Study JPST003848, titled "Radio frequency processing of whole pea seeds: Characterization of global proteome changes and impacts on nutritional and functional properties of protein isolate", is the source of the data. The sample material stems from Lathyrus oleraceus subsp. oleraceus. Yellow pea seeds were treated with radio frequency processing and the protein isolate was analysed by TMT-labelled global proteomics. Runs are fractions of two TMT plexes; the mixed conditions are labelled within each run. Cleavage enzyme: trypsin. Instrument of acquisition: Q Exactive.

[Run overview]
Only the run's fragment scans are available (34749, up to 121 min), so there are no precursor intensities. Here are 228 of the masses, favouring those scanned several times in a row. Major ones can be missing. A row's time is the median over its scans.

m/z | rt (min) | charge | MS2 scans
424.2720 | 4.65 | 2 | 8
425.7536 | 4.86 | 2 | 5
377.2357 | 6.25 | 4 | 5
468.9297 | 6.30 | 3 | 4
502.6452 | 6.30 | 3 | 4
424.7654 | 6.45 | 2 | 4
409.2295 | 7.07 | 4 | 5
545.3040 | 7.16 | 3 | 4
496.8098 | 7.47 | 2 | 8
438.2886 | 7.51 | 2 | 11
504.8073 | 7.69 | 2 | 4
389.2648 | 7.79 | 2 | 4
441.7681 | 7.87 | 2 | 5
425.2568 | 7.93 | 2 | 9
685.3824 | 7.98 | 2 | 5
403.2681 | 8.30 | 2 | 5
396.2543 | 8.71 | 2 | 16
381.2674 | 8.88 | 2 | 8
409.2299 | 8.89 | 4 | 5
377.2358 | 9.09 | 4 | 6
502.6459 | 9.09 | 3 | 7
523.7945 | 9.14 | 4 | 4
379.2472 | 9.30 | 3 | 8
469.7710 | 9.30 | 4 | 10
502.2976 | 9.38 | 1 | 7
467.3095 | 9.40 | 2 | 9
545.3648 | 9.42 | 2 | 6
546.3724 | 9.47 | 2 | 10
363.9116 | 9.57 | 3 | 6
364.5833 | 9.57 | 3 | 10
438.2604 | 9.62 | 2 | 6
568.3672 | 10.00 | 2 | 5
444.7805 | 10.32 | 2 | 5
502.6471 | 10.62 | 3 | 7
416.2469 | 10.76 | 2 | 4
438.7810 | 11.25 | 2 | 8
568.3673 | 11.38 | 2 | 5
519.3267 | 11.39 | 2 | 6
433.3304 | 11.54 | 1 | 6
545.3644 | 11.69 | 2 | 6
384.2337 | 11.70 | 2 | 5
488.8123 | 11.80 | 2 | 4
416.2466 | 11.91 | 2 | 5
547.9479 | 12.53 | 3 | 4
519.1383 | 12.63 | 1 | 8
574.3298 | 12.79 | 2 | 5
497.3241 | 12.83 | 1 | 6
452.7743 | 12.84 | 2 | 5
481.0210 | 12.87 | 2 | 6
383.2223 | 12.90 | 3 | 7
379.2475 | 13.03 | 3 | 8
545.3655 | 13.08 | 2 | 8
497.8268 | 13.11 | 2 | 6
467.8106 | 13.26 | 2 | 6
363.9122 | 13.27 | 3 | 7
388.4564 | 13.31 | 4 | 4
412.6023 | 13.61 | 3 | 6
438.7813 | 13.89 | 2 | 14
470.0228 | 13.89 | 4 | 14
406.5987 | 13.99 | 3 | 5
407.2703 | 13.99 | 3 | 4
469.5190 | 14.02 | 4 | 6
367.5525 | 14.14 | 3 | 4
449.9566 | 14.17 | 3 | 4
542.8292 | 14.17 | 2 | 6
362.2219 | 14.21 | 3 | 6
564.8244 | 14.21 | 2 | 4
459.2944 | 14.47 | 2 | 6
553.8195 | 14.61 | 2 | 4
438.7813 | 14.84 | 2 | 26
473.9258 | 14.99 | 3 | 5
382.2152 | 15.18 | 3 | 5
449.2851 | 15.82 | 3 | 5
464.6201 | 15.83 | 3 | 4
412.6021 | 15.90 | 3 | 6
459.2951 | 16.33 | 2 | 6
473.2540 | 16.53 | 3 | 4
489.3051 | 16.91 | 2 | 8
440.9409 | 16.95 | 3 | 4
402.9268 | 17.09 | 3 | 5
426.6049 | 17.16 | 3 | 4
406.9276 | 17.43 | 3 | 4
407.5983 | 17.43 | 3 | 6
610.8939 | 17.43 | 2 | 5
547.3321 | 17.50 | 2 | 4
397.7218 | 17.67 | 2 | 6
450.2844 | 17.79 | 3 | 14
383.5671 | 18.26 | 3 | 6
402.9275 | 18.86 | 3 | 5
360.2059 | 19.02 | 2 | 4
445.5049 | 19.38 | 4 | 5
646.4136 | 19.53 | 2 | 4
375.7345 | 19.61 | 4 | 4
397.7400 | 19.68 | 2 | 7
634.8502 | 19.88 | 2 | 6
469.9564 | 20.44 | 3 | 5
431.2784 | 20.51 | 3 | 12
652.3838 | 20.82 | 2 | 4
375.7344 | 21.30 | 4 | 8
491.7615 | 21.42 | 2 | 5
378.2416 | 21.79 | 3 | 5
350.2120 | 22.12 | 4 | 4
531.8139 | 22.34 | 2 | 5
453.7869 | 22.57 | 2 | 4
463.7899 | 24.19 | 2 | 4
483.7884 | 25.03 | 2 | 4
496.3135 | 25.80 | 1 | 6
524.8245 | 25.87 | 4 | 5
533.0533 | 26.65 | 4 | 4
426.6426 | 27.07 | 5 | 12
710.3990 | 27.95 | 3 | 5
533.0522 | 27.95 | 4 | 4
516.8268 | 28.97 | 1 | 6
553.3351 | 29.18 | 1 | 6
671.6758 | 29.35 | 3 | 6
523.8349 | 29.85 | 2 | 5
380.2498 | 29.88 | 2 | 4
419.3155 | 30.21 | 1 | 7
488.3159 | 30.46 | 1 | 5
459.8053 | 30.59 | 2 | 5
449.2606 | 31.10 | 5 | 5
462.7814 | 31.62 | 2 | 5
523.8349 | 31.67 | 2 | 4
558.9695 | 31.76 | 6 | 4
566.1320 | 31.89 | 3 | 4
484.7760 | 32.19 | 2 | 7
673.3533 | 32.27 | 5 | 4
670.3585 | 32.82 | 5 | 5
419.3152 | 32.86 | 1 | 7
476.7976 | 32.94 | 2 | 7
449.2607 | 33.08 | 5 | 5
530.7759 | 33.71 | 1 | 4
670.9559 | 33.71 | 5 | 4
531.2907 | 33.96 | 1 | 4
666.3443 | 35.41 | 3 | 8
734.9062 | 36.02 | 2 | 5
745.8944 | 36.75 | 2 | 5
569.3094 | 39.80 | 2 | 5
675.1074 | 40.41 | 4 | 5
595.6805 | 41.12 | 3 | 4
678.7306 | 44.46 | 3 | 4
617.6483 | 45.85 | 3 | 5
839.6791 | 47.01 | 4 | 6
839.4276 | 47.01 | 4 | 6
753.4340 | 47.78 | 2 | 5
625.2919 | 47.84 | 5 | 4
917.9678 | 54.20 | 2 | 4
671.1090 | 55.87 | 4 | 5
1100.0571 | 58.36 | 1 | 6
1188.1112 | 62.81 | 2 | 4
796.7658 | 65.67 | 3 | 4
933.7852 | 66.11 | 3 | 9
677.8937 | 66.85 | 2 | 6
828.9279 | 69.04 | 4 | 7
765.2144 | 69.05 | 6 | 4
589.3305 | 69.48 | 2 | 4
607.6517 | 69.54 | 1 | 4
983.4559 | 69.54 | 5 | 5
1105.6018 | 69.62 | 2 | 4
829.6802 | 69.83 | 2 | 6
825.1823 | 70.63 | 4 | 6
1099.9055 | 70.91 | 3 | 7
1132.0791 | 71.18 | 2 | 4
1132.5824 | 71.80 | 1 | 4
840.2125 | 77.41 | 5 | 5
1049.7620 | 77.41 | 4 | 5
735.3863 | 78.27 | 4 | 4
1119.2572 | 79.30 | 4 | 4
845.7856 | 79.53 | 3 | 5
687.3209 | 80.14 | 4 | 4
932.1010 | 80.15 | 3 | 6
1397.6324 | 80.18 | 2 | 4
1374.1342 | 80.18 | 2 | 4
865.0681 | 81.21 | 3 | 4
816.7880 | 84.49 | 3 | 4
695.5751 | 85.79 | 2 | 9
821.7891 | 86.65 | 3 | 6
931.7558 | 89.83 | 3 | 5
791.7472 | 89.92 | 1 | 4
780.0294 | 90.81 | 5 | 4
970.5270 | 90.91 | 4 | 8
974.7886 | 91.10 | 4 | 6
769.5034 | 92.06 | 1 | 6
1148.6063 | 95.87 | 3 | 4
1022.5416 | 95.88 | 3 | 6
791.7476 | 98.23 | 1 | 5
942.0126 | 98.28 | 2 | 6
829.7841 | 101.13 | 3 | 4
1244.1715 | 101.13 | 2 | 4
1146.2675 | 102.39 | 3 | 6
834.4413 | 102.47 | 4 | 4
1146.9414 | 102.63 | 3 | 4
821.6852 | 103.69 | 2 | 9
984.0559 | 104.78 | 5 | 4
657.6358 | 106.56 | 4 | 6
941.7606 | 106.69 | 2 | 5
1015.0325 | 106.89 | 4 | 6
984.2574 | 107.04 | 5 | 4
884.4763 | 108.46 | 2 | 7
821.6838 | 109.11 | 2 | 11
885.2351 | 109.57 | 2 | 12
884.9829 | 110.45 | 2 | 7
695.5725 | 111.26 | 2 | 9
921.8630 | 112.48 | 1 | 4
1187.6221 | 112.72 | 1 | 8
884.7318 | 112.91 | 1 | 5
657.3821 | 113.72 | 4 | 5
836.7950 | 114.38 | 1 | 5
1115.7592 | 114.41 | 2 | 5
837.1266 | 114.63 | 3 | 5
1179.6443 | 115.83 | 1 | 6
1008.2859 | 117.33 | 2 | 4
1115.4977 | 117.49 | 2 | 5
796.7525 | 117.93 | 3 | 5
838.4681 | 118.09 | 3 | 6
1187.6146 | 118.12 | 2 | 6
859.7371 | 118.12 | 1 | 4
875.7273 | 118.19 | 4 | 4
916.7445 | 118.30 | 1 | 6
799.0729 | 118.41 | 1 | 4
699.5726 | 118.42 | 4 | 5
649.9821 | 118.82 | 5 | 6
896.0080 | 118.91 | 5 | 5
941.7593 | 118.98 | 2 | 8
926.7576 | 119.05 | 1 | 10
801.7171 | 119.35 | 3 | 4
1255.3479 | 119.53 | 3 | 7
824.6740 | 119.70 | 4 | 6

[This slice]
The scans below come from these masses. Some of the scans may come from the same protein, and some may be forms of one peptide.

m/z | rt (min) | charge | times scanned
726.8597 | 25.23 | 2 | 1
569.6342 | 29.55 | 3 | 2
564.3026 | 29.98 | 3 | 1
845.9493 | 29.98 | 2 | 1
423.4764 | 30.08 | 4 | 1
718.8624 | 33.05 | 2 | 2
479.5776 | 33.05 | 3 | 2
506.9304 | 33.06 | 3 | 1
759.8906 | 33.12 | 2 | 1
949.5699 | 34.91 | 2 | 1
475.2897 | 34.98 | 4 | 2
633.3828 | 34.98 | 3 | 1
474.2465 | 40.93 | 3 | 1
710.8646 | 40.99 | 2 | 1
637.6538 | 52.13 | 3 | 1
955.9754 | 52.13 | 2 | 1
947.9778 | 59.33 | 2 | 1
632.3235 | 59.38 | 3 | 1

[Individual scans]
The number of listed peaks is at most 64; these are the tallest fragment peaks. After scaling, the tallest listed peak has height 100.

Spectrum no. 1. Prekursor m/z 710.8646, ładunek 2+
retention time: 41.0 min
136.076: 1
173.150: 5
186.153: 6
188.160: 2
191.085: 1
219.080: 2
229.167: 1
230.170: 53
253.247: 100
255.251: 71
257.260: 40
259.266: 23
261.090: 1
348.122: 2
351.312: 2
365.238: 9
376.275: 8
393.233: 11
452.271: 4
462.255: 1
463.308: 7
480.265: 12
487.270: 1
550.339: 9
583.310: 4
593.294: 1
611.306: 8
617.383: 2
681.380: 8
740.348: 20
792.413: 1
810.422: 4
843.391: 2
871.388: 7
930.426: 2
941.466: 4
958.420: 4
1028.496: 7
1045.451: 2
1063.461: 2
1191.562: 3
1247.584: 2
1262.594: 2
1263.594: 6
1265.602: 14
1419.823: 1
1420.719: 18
Annotated peaks: {"imm Y": 136.076, "cleaved tag": 230.170, "internal SME": 348.122, "a1": 365.238, "y1": 376.275, "b1": 393.233, "a2": 452.271, "b2-H2O": 462.255, "y2": 463.308, "b2": 480.265, "y3": 550.339, "a3": 583.310, "b3-H2O": 593.294, "b3": 611.306, "y4": 681.380, "b4": 740.348, "y5-H2O": 792.413, "y5": 810.422, "a5": 843.391, "b5": 871.388, "a6": 930.426, "y6": 941.466, "b6": 958.420, "y7": 1028.496, "b7": 1045.451, "parent": 1420.719}
Top hit: (+229.16)-YSMEMSSK(+229.16) (secure)
Source protein: Seed linoleate 9S-lipoxygenase-3 (LOX1.3, P09918)

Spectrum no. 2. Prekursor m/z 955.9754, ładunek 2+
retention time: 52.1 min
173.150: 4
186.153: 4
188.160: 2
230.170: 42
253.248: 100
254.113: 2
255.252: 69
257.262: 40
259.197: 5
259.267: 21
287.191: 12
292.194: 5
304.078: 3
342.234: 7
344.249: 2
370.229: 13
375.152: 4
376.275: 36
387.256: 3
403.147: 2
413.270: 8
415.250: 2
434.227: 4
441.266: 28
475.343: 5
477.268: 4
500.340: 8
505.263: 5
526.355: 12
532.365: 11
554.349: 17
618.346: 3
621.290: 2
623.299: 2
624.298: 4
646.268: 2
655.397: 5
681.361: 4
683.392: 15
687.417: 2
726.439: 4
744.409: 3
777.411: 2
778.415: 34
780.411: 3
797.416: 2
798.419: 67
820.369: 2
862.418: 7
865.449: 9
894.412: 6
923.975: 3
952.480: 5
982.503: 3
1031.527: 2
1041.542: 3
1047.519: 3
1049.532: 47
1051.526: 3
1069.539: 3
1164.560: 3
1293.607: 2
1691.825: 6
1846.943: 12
Annotated peaks: {"cleaved tag": 230.170, "a1": 259.197, "b1": 287.191, "internal PC[+45.9877]G": 304.078, "b2-CH4SO": 370.229, "y1": 376.275, "internal PC[+45.9877]GV": 403.147, "b2": 434.227, "b3-CH4SO": 441.266, "y2": 475.343, "a3": 477.268, "b3": 505.263, "y3": 532.365, "b4-CH4SO": 554.349, "b4": 618.346, "y4": 681.361, "b5-CH4SO": 683.392, "y5": 778.415, "b6-CH4SO": 798.419, "b6": 862.418, "y6": 865.449, "parent-CH4SO^2": 923.975, "y7": 952.480, "b8-CH4SO": 982.503, "y8-H2O": 1031.527, "y8": 1049.532, "b9-CH4SO": 1069.539, "y9": 1164.560, "y10": 1293.607}
Top hit: [+229.1629]-GM[+15.9949]AIEDPSSPC[+45.9877]GVK[+229.1629] (probable)
Source protein: Seed linoleate 9S-lipoxygenase-3 (LOX1.3, P09918)

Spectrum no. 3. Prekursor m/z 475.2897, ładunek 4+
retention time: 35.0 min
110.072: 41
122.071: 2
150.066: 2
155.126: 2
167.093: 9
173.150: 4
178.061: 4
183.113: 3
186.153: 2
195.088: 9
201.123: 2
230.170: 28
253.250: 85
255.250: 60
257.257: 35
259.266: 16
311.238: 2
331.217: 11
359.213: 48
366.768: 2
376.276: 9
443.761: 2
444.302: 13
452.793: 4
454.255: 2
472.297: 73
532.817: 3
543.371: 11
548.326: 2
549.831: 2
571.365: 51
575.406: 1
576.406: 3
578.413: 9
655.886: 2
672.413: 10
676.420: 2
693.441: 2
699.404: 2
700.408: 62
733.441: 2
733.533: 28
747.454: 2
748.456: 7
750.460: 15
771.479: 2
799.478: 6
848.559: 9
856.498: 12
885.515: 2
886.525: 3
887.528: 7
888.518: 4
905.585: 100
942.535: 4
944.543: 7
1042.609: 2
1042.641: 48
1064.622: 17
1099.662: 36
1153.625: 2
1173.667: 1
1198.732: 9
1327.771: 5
Annotated peaks: {"imm H": 110.072, "internal GH-CO": 167.093, "internal GH": 195.088, "cleaved tag": 230.170, "a1": 331.217, "b1": 359.213, "y1": 376.276, "a2": 444.302, "b2": 472.297, "a3": 543.371, "b3": 571.365, "a4": 672.413, "b4": 700.408, "y2": 733.533, "a5": 771.479, "b5": 799.478, "y3": 848.559, "b6": 856.498, "y4": 905.585, "y5": 1042.641, "y6": 1099.662, "y7": 1198.732, "y8": 1327.771}
Top hit: (+229.16)-ELVEVGHGDK(+229.16)K(+229.16) (secure)
Source protein: Seed linoleate 9S-lipoxygenase-3 (LOX1.3, P09918)

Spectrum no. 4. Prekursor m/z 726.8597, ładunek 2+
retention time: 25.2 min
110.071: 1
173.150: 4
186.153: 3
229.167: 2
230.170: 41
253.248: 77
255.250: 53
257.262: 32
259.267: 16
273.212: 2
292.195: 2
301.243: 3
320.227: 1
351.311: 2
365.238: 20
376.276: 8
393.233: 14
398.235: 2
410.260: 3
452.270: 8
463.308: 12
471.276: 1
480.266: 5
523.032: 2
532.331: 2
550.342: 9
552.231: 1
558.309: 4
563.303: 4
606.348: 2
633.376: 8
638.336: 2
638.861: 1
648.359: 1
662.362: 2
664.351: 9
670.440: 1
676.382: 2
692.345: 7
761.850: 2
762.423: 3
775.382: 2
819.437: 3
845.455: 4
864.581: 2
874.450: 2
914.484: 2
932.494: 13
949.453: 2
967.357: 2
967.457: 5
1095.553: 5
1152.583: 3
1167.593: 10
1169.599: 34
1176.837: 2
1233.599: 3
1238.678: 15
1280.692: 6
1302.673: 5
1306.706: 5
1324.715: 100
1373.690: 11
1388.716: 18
Compared with scan 1, this peptide measures about 31.99 Da heavier. Shared peaks include scan 1's b1, b2, y1, y2 and y3.
Annotated peaks: {"cleaved tag": 230.170, "a1": 365.238, "y1": 376.276, "b1": 393.233, "a2": 452.270, "y2": 463.308, "b2": 480.266, "y3-H2O": 532.331, "y3": 550.342, "b3-CH4SO": 563.303, "y4-CH4SO": 633.376, "b4-CH4SO": 692.345, "y5-CH4SO": 762.423}
Top hit: (+229.16)-YSM(+15.99)EM(+15.99)SSK(+229.16) (probable)
Source protein: Seed linoleate 9S-lipoxygenase-3 (LOX1.3, P09918)

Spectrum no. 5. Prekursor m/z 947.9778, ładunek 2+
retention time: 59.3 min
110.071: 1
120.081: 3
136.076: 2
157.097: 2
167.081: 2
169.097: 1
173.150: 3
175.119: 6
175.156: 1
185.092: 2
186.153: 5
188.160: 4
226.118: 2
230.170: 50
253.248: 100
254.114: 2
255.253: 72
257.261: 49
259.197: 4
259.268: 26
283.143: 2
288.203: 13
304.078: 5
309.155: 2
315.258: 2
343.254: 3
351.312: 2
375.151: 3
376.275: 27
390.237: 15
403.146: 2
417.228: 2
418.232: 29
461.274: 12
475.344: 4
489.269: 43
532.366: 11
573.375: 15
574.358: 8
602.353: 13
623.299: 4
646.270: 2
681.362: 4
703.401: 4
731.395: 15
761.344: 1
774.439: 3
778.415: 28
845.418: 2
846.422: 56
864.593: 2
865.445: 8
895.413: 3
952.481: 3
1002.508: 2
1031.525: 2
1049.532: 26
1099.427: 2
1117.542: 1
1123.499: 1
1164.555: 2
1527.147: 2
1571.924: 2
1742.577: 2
Compared with scan 2, the neutral mass is about 16.00 Da lighter. Recurring here: scan 2's y2, y3, y4, y5, y6, y7, y8 and y9. Moved by the same mass: scan 2's b2 to 418.232, b3 to 489.269, b4 to 602.353, b6 to 846.422.
Annotated peaks: {"internal GV": 157.097, "internal PS-H2O": 167.081, "internal PS": 185.092, "cleaved tag": 230.170, "a1": 259.197, "internal PC[+45.9877]G": 304.078, "y1": 376.275, "a2": 390.237, "internal PC[+45.9877]GV": 403.146, "b2": 418.232, "a3": 461.274, "y2": 475.344, "b3": 489.269, "y3": 532.366, "a4": 574.358, "b4": 602.353, "y4": 681.362, "a5": 703.401, "b5": 731.395, "y5": 778.415, "b6": 846.422, "y6": 865.445, "y7": 952.481, "y8-H2O": 1031.525, "y8": 1049.532, "b9": 1117.542, "y9": 1164.555}
Top hit: [+229.1629]-GMAIEDPSSPC[+45.9877]GVK[+229.1629] (probable)
Source protein: Seed linoleate 9S-lipoxygenase-3 (LOX1.3, P09918)

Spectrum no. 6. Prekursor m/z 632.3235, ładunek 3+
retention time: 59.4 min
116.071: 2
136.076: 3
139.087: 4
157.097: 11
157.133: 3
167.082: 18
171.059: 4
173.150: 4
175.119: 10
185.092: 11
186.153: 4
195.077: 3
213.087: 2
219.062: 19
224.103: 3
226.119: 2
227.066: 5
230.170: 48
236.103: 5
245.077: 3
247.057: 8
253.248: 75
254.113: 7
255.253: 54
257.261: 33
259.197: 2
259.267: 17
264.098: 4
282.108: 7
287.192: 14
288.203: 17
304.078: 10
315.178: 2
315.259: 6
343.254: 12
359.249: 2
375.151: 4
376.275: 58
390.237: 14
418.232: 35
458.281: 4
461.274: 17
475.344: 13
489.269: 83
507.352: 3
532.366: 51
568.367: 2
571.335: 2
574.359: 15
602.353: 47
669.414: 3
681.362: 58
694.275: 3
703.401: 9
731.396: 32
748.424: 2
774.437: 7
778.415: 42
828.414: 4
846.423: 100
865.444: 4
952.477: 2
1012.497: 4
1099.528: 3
The same neutral mass as scan 5, at another charge and at about the same time. Shared peaks include scan 5's b6, y1, y2, y3, y4, y5, y6 and y7.
Annotated peaks: {"internal GV": 157.097, "internal PS-H2O": 167.082, "internal PS": 185.092, "internal DP": 213.087, "internal PC[+45.9877]-CO": 219.062, "internal ED-H2O": 227.066, "cleaved tag": 230.170, "internal ED": 245.077, "internal PC[+45.9877]": 247.057, "a1": 259.197, "b1": 287.192, "internal PC[+45.9877]G": 304.078, "y1-NH3": 359.249, "y1": 376.275, "a2": 390.237, "b2": 418.232, "a3": 461.274, "y2": 475.344, "b3": 489.269, "y3": 532.366, "a4": 574.359, "b4": 602.353, "y4": 681.362, "a5": 703.401, "b5": 731.396, "y5": 778.415, "b6-H2O": 828.414, "b6": 846.423, "y6": 865.444, "y7": 952.477, "b8-H2O": 1012.497, "b9-H2O": 1099.528}
Top hit: [+229.1629]-GMAIEDPSSPC[+45.9877]GVK[+229.1629] (probable)
Source protein: Seed linoleate 9S-lipoxygenase-3 (LOX1.3, P09918)

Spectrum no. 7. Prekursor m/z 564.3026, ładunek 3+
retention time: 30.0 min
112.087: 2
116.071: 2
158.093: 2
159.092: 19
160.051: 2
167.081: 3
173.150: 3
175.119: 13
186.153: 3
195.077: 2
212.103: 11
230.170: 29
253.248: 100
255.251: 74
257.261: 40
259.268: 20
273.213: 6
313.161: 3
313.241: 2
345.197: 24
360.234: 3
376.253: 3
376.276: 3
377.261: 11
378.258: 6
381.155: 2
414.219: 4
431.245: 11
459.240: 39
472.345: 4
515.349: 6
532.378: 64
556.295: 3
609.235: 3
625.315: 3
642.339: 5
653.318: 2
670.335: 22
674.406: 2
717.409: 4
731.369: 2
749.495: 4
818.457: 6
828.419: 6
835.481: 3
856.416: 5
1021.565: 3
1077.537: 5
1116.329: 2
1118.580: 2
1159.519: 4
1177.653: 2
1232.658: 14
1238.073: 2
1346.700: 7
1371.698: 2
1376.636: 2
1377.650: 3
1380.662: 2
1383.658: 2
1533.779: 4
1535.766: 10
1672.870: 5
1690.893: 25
Annotated peaks: {"imm R-NH3": 112.087, "y1-NH3": 158.093, "imm W": 159.092, "y1": 175.119, "cleaved tag": 230.170, "b1": 345.197, "a2": 431.245, "b2": 459.240, "y2-NH3": 515.349, "y2": 532.378, "b3": 556.295, "a4": 642.339, "b4": 670.335, "y4-NH3": 717.409, "y5-NH3": 818.457, "a5": 828.419, "y5": 835.481, "b5": 856.416, "y6": 1021.565, "y7-NH3": 1118.580, "b8": 1159.519, "y8": 1232.658, "y9": 1346.700, "parent": 1690.893}
Top hit: (+229.16)-DNPNWTSDK(+229.16)R (secure)
Source protein: Seed linoleate 9S-lipoxygenase-3 (LOX1.3, P09918)

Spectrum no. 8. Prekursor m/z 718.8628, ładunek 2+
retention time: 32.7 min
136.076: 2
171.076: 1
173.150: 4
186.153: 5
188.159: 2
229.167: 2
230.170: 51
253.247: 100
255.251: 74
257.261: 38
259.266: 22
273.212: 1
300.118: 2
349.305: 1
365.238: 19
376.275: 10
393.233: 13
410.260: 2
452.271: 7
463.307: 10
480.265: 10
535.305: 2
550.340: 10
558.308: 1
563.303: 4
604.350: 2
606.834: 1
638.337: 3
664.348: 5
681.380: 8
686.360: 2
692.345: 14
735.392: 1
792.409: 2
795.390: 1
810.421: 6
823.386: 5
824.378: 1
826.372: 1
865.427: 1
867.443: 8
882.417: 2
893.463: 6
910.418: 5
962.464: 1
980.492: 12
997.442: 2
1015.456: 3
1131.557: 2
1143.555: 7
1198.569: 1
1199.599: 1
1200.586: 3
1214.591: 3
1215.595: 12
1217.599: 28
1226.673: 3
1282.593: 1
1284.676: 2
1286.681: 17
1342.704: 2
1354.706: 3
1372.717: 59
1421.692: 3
Relative to scan 4, this peptide measures about 15.99 Da lighter. Shared peaks include that scan's b1, b2, y1, y2 and y3.
Annotated peaks: {"imm Y": 136.076, "cleaved tag": 230.170, "a1": 365.238, "y1": 376.275, "b1": 393.233, "a2": 452.271, "y2": 463.307, "b2": 480.265, "y3": 550.340, "b3-CH4SO": 563.303, "y4-NH3": 664.348, "y4": 681.380, "b4-CH4SO": 692.345, "y5-H2O": 792.409, "y5": 810.421, "b5-CH4SO": 823.386, "y6-CH4SO": 893.463, "b6-CH4SO": 910.418, "y7-CH4SO": 980.492, "b7-CH4SO": 997.442}
Top hit: (+229.16)-YSM(+15.99)EMSSK(+229.16) (secure)
Source protein: Seed linoleate 9S-lipoxygenase-3 (LOX1.3, P09918)

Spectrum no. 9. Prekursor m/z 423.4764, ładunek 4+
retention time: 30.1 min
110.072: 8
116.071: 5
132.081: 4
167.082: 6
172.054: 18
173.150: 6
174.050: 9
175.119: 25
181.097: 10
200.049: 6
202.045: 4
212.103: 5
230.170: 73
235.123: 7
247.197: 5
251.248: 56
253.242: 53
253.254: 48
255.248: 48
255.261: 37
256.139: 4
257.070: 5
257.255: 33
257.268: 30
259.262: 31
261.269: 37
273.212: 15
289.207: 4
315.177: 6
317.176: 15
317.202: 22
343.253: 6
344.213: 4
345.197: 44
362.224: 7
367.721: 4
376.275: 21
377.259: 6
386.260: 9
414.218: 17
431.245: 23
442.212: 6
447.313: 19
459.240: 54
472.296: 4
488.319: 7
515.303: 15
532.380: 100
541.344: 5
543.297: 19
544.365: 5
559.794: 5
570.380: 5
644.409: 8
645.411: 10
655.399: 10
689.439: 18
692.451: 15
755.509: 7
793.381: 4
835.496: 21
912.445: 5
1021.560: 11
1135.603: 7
Same neutral mass as scan 7, at another charge and at about the same time. Shared peaks include scan 7's b1, b2, y1, y2 and y6.
Annotated peaks: {"y1": 175.119, "cleaved tag": 230.170, "a1": 317.202, "b1": 345.197, "y4^2": 367.721, "a2": 431.245, "b2-NH3": 442.212, "b2": 459.240, "y2": 532.380, "y7-NH3^2": 559.794, "y6": 1021.560, "y7": 1135.603}
Top hit: (+229.16)-DNPNWTSDK(+229.16)R (probable)
Source protein: Seed linoleate 9S-lipoxygenase-3 (LOX1.3, P09918)

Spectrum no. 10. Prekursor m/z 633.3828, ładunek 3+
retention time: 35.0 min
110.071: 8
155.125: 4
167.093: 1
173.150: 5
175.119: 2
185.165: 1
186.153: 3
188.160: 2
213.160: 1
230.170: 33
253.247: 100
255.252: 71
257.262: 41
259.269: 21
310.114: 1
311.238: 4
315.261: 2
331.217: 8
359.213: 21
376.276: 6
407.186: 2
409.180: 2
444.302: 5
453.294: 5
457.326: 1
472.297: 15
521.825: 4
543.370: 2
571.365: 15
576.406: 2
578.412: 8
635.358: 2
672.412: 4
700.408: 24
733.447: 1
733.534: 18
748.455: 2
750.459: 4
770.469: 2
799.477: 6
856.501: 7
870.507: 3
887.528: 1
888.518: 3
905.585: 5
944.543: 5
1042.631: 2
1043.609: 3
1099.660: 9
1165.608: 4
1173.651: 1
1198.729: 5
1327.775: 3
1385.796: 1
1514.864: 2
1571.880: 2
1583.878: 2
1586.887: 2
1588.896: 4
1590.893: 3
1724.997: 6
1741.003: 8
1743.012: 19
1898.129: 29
Same neutral mass as scan 3, at another charge and at about the same time. The peaks in common include that scan's b6, y1, y2, y4, y5, y6, y7 and y8.
Annotated peaks: {"imm H": 110.071, "cleaved tag": 230.170, "internal HGD": 310.114, "a1": 331.217, "b1": 359.213, "y1": 376.276, "a2": 444.302, "y4^2": 453.294, "b2": 472.297, "y5^2": 521.825, "a3": 543.370, "b3": 571.365, "a4": 672.412, "b4": 700.408, "y2": 733.534, "y10^2": 770.469, "b5": 799.477, "b6": 856.501, "y4": 905.585, "y5": 1042.631, "y6": 1099.660, "b9": 1165.608, "y7": 1198.729, "y8": 1327.775, "parent": 1898.129}
Top hit: (+229.16)-ELVEVGHGDK(+229.16)K(+229.16) (secure)
Source protein: Seed linoleate 9S-lipoxygenase-3 (LOX1.3, P09918)

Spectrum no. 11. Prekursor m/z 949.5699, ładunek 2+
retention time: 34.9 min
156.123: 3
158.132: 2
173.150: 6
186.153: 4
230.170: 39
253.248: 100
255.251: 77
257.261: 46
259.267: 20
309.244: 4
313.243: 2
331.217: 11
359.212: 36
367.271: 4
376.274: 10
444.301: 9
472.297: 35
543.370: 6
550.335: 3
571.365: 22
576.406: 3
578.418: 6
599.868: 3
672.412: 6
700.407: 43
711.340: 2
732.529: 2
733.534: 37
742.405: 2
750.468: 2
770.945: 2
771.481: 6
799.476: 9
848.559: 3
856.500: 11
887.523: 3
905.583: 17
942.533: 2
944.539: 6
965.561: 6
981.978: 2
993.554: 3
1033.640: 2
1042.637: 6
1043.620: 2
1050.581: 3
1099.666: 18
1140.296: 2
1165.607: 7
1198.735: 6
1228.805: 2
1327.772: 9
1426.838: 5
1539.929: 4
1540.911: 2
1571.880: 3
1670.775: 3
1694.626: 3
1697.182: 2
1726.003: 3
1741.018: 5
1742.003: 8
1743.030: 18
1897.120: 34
Same neutral mass as scan 10, in a different charge state and at about the same time. Recurring here: scan 10's b9, y1, y2, y4, y5, y6, y7 and y8.
Annotated peaks: {"cleaved tag": 230.170, "a1": 331.217, "b1": 359.212, "y1": 376.274, "a2": 444.301, "b2": 472.297, "a3": 543.370, "y6^2": 550.335, "b3": 571.365, "y7^2": 599.868, "a4": 672.412, "b4": 700.407, "y2": 733.534, "a5": 771.481, "b5": 799.476, "y3": 848.559, "b6": 856.500, "y4": 905.583, "a7": 965.561, "b7": 993.554, "y5": 1042.637, "b8": 1050.581, "y6": 1099.666, "b9": 1165.607, "y7": 1198.735, "y8": 1327.772, "y9": 1426.838, "y10": 1539.929}
Top hit: (+229.16)-ELVEVGHGDK(+229.16)K(+229.16) (secure)
Source protein: Seed linoleate 9S-lipoxygenase-3 (LOX1.3, P09918)

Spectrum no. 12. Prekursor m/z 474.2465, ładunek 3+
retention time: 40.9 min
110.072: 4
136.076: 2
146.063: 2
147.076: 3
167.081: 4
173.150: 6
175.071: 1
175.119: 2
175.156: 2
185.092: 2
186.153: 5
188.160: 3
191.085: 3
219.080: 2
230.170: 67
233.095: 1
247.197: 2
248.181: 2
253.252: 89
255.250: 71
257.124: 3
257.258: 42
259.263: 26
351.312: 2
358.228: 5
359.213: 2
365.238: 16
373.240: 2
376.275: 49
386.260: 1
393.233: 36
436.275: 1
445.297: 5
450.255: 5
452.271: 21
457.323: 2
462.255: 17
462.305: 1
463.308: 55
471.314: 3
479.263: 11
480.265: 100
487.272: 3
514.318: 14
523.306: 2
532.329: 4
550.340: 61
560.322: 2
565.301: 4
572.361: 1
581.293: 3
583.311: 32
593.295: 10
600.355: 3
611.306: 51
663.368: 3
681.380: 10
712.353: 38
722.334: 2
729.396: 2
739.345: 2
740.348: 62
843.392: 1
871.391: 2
Same neutral mass as scan 1, at another charge and at about the same time. Recurring here: scan 1's b2, b3, b4, b5, y1, y2, y3 and y4.
Annotated peaks: {"imm Y": 136.076, "internal SS-CO": 147.076, "internal SS": 175.071, "internal SM-CO": 191.085, "internal SM": 219.080, "cleaved tag": 230.170, "a1": 365.238, "y1": 376.275, "b1": 393.233, "y2-H2O": 445.297, "a2": 452.271, "b2-H2O": 462.255, "y2": 463.308, "b2": 480.265, "y3-H2O": 532.329, "y3": 550.340, "a3": 583.311, "b3-H2O": 593.295, "b3": 611.306, "y4-H2O": 663.368, "y4": 681.380, "a4": 712.353, "b4-H2O": 722.334, "b4": 740.348, "a5": 843.392, "b5": 871.391}
Top hit: (+229.16)-YSMEMSSK(+229.16) (secure)
Source protein: Seed linoleate 9S-lipoxygenase-3 (LOX1.3, P09918)

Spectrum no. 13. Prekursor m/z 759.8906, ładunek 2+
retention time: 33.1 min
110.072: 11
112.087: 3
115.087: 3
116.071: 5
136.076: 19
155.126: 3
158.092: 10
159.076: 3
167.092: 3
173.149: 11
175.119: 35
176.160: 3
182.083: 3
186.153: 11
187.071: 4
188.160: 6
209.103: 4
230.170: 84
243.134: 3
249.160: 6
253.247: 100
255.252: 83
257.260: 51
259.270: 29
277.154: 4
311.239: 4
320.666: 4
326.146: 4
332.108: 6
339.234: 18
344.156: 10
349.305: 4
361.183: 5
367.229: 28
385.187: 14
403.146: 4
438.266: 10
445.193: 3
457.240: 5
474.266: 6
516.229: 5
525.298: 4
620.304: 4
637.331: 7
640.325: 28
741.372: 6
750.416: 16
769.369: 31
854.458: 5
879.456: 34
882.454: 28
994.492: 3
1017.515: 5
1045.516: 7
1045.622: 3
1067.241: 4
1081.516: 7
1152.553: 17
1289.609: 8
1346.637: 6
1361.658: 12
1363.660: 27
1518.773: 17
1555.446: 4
Annotated peaks: {"imm H": 110.072, "imm R-NH3": 112.087, "imm Y": 136.076, "y1-NH3": 158.092, "y1": 175.119, "cleaved tag": 230.170, "internal SDE": 332.108, "a1": 339.234, "y3-NH3": 344.156, "y3": 361.183, "b1": 367.229, "b5^2": 385.187, "internal ASDE": 403.146, "b2": 438.266, "internal SDEL": 445.193, "y4-NH3": 457.240, "y4": 474.266, "b3": 525.298, "y5-NH3": 620.304, "y5": 637.331, "b4": 640.325, "a5": 741.372, "y6": 750.416, "b5": 769.369, "a6": 854.458, "y7": 879.456, "b6": 882.454, "y8": 994.492, "a7": 1017.515, "b7": 1045.516, "y9": 1081.516, "y10": 1152.553, "parent": 1518.773}
Top hit: (+229.16)-HASDELYLGER (favoured); (+229.16)-HASDEIYLGER (outside chance)
I/L variants: identical fragment masses.
Source protein: Seed linoleate 9S-lipoxygenase-3 (LOX1.3, P09918)

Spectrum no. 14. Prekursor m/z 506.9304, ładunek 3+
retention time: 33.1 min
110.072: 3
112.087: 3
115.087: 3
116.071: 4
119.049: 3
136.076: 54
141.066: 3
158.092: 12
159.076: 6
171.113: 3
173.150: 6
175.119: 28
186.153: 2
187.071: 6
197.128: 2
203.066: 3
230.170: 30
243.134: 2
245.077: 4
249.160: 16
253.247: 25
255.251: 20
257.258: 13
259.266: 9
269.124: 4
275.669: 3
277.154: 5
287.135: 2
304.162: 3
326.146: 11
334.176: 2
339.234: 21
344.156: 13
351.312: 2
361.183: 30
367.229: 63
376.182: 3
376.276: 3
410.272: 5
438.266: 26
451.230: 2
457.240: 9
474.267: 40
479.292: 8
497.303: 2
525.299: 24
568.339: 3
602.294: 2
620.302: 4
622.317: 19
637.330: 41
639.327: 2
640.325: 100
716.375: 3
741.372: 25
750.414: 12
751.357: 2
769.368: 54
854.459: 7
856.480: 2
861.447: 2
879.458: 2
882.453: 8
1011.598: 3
Annotated peaks: {"imm H": 110.072, "imm R-NH3": 112.087, "imm Y": 136.076, "internal AS-H2O": 141.066, "y1-NH3": 158.092, "internal AS": 159.076, "internal LG": 171.113, "y1": 175.119, "internal GE": 187.071, "internal SD": 203.066, "cleaved tag": 230.170, "internal EL": 243.134, "internal DE": 245.077, "internal LY-CO": 249.160, "internal LY": 277.154, "y2-NH3": 287.135, "y2": 304.162, "internal YLG": 334.176, "a1": 339.234, "y3-NH3": 344.156, "y3": 361.183, "b1": 367.229, "b5-H2O^2": 376.182, "a2": 410.272, "b2": 438.266, "y4-NH3": 457.240, "y4": 474.267, "a3": 497.303, "b3": 525.299, "y5-NH3": 620.302, "b4-H2O": 622.317, "y5": 637.330, "b4": 640.325, "a5": 741.372, "y6": 750.414, "b5-H2O": 751.357, "b5": 769.368, "a6": 854.459, "y7-H2O": 861.447, "y7": 879.458, "b6": 882.453}
Top hit: (+229.16)-HASDELYLGER (favoured); (+229.16)-HASDEIYLGER (outside chance)
I/L variants: identical fragment masses.
Source protein: Seed linoleate 9S-lipoxygenase-3 (LOX1.3, P09918)

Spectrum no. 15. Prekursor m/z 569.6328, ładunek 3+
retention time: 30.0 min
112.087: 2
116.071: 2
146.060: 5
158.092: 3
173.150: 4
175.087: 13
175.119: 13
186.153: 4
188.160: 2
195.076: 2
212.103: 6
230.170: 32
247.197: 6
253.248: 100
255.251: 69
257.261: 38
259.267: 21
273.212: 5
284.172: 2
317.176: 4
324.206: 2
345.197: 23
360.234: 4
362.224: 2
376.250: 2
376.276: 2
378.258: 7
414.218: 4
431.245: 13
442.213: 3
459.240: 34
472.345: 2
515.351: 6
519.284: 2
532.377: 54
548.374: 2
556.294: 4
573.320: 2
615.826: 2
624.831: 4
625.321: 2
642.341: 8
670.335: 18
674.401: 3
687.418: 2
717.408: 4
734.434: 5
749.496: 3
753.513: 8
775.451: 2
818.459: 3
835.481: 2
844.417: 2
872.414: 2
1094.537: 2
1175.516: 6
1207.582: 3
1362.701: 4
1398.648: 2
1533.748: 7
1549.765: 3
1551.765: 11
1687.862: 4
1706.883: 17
Against scan 7, the neutral mass is about 15.99 Da heavier. Recurring here: scan 7's b1, b2, b3, b4, y1, y2 and y5. Moved by the same mass: scan 7's b5 to 872.414, b8 to 1175.516, y9 to 1362.701.
Annotated peaks: {"imm R-NH3": 112.087, "y1-NH3": 158.092, "y1": 175.119, "cleaved tag": 230.170, "y3^2": 324.206, "b1": 345.197, "a2": 431.245, "b2-NH3": 442.213, "b2": 459.240, "y2-NH3": 515.351, "y6^2": 519.284, "y2": 532.377, "b3": 556.294, "y8-H2O^2": 615.826, "y8^2": 624.831, "a4": 642.341, "b4": 670.335, "y4-NH3": 717.408, "y4": 734.434, "y5-NH3": 818.459, "y5": 835.481, "a5": 844.417, "b5": 872.414, "b8": 1175.516, "y9": 1362.701, "parent": 1706.883}
Top hit: (+229.16)-DNPNW(+15.99)TSDK(+229.16)R (probable)
Source protein: Seed linoleate 9S-lipoxygenase-3 (LOX1.3, P09918)

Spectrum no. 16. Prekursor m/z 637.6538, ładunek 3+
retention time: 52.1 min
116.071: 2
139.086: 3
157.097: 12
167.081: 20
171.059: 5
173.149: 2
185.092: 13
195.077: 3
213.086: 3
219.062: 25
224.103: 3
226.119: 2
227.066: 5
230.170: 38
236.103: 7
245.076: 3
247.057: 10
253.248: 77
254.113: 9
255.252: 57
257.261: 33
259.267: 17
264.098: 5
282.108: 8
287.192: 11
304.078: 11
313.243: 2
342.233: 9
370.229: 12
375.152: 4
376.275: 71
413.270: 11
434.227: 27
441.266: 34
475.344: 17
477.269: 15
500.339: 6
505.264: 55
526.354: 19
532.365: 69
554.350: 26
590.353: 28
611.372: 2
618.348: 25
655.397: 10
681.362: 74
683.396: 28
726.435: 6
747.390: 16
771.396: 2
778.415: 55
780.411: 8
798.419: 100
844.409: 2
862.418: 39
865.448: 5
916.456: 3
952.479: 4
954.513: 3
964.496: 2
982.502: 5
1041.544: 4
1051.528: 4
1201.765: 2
Same neutral mass as scan 2, in a different charge state and at about the same time. Shared peaks include that scan's b6, y1, y2, y3, y4, y5, y6 and y7.
Annotated peaks: {"internal GV": 157.097, "internal PS-H2O": 167.081, "internal PS": 185.092, "internal DP": 213.086, "internal PC[+45.9877]-CO": 219.062, "internal ED-H2O": 227.066, "cleaved tag": 230.170, "internal ED": 245.076, "internal PC[+45.9877]": 247.057, "b1": 287.192, "internal PC[+45.9877]G": 304.078, "b2-CH4SO": 370.229, "y1": 376.275, "b2": 434.227, "b3-CH4SO": 441.266, "y2": 475.344, "a3": 477.269, "b3": 505.264, "y3": 532.365, "b4-CH4SO": 554.350, "a4": 590.353, "b4": 618.348, "y4": 681.362, "b5-CH4SO": 683.396, "b5": 747.390, "y5": 778.415, "b6-CH4SO": 798.419, "b6-H2O": 844.409, "b6": 862.418, "y6": 865.448, "y7": 952.479, "b8-CH4SO": 982.502}
Top hit: [+229.1629]-GM[+15.9949]AIEDPSSPC[+45.9877]GVK[+229.1629] (probable)
Source protein: Seed linoleate 9S-lipoxygenase-3 (LOX1.3, P09918)

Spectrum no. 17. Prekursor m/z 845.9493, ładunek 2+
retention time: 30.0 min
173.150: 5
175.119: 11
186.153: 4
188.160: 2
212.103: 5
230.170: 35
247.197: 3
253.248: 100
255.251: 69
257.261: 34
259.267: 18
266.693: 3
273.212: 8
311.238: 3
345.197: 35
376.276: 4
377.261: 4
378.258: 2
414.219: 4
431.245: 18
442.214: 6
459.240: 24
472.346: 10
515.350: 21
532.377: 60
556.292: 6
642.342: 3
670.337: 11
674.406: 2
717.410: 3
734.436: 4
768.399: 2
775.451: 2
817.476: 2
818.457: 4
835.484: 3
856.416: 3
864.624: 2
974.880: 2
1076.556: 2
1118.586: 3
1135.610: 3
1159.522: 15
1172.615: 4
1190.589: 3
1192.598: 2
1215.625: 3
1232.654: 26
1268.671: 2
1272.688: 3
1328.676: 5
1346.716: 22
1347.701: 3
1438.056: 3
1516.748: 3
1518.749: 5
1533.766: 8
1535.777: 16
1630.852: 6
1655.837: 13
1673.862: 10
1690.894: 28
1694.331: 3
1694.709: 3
Same neutral mass as scan 7, in a different charge state and at about the same time. The peaks in common include that scan's b3, b4, b5, b8, y1, y2, y5 and y8.
Annotated peaks: {"y1": 175.119, "cleaved tag": 230.170, "b1": 345.197, "a2": 431.245, "b2-NH3": 442.214, "b2": 459.240, "y2-NH3": 515.350, "y2": 532.377, "b3": 556.292, "a4": 642.342, "b4": 670.337, "y4-NH3": 717.410, "y4": 734.436, "y5-H2O": 817.476, "y5-NH3": 818.457, "y5": 835.484, "b5": 856.416, "y7-NH3": 1118.586, "y7": 1135.610, "b8": 1159.522, "y8-NH3": 1215.625, "y8": 1232.654, "parent": 1690.894}
Top hit: (+229.16)-DNPNWTSDK(+229.16)R (secure)
Source protein: Seed linoleate 9S-lipoxygenase-3 (LOX1.3, P09918)

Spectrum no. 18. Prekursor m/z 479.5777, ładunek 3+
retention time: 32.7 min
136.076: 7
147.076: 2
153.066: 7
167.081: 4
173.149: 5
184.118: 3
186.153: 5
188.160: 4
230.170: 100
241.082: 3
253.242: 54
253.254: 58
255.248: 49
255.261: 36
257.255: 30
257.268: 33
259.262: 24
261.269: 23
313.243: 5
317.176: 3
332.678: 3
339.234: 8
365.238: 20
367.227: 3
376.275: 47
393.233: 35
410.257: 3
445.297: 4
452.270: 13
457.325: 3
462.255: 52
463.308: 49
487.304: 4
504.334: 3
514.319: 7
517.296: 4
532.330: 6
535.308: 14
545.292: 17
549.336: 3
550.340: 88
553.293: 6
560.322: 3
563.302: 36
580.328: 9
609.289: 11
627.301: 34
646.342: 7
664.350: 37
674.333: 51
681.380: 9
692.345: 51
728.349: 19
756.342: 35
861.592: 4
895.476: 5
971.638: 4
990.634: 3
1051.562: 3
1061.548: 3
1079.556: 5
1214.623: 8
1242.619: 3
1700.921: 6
Same neutral mass as scan 8, in a different charge state and at about the same time. The peaks in common include scan 8's b1, y1, y2, y3 and y4.
Annotated peaks: {"imm Y": 136.076, "cleaved tag": 230.170, "y4-NH3^2": 332.678, "a1": 365.238, "y1": 376.275, "b1": 393.233, "y2-H2O": 445.297, "a2": 452.270, "b2-H2O": 462.255, "y2": 463.308, "y3-H2O": 532.330, "y3": 550.340, "b3-CH4SO": 563.302, "b3-H2O": 609.289, "b3": 627.301, "y4-NH3": 664.350, "y4": 681.380, "b4-CH4SO": 692.345, "a4": 728.349, "b4": 756.342}
Top hit: (+229.16)-YSM(+15.99)EMSSK(+229.16) (secure)
Source protein: Seed linoleate 9S-lipoxygenase-3 (LOX1.3, P09918)

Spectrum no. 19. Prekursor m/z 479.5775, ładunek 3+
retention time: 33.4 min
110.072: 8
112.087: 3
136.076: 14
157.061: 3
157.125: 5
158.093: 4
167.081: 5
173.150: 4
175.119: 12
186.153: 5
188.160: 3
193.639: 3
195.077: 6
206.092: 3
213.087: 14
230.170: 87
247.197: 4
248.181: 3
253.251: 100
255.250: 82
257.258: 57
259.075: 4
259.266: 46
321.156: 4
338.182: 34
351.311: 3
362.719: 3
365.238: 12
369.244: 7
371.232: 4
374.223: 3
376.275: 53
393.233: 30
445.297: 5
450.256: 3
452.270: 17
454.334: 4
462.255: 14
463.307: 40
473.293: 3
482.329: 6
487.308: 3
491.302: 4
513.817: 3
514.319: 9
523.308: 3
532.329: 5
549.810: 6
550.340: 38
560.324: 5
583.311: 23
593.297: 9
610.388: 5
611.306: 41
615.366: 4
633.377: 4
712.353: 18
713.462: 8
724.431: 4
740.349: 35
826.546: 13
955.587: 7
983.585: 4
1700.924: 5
Same neutral mass as scan 8, in a different charge state. A modification may sit on another residue here, which would move the fragments between the two sites. The peaks in common include that scan's b1, y1, y2 and y3.
Annotated peaks: {"imm Y": 136.076, "cleaved tag": 230.170, "a1": 365.238, "y1": 376.275, "b1": 393.233, "y2-H2O": 445.297, "a2": 452.270, "b2-H2O": 462.255, "y2": 463.307, "y3-H2O": 532.329, "y3": 550.340, "a3": 583.311, "b3-H2O": 593.297, "b3": 611.306, "y4-CH4SO": 633.377, "a4": 712.353, "b4": 740.349}
Top hit: (+229.16)-YSMEM(+15.99)SSK(+229.16) (secure)
Source protein: Seed linoleate 9S-lipoxygenase-3 (LOX1.3, P09918)

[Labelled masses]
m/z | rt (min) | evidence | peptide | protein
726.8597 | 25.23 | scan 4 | (+229.16)-YSM(+15.99)EM(+15.99)SSK(+229.16) | LOX1.3
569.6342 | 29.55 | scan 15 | (+229.16)-DNPNW(+15.99)TSDK(+229.16)R | LOX1.3
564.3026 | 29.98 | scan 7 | (+229.16)-DNPNWTSDK(+229.16)R | LOX1.3
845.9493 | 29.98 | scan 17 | (+229.16)-DNPNWTSDK(+229.16)R | LOX1.3
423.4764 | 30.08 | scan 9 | (+229.16)-DNPNWTSDK(+229.16)R | LOX1.3
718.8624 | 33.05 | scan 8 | (+229.16)-YSM(+15.99)EMSSK(+229.16) | LOX1.3
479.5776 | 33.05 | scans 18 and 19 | (+229.16)-YSM(+15.99)EMSSK(+229.16) | LOX1.3
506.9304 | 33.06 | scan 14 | (+229.16)-HASDELYLGER (I or L uncertain) | LOX1.3
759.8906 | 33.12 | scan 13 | (+229.16)-HASDELYLGER (I or L uncertain) | LOX1.3
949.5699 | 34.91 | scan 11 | (+229.16)-ELVEVGHGDK(+229.16)K(+229.16) | LOX1.3
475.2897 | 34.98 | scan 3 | (+229.16)-ELVEVGHGDK(+229.16)K(+229.16) | LOX1.3
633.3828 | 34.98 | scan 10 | (+229.16)-ELVEVGHGDK(+229.16)K(+229.16) | LOX1.3
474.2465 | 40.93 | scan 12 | (+229.16)-YSMEMSSK(+229.16) | LOX1.3
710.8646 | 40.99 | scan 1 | (+229.16)-YSMEMSSK(+229.16) | LOX1.3
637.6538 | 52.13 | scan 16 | [+229.1629]-GM[+15.9949]AIEDPSSPC[+45.9877]GVK[+229.1629] | LOX1.3
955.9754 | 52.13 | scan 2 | [+229.1629]-GM[+15.9949]AIEDPSSPC[+45.9877]GVK[+229.1629] | LOX1.3
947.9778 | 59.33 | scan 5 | [+229.1629]-GMAIEDPSSPC[+45.9877]GVK[+229.1629] | LOX1.3
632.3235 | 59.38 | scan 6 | [+229.1629]-GMAIEDPSSPC[+45.9877]GVK[+229.1629] | LOX1.3

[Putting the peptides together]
- Scans 1, 2, 3, 4, 5, 6, 7, 8, 9, 10, 11, 12, 13, 14, 15, 16, 17, 18 and 19: 5 peptides of Seed linoleate 9S-lipoxygenase-3 (LOX1.3, P09918). These scans cover residues 585-592, 612-625, 674-684 and 780-800 of its 861 residues.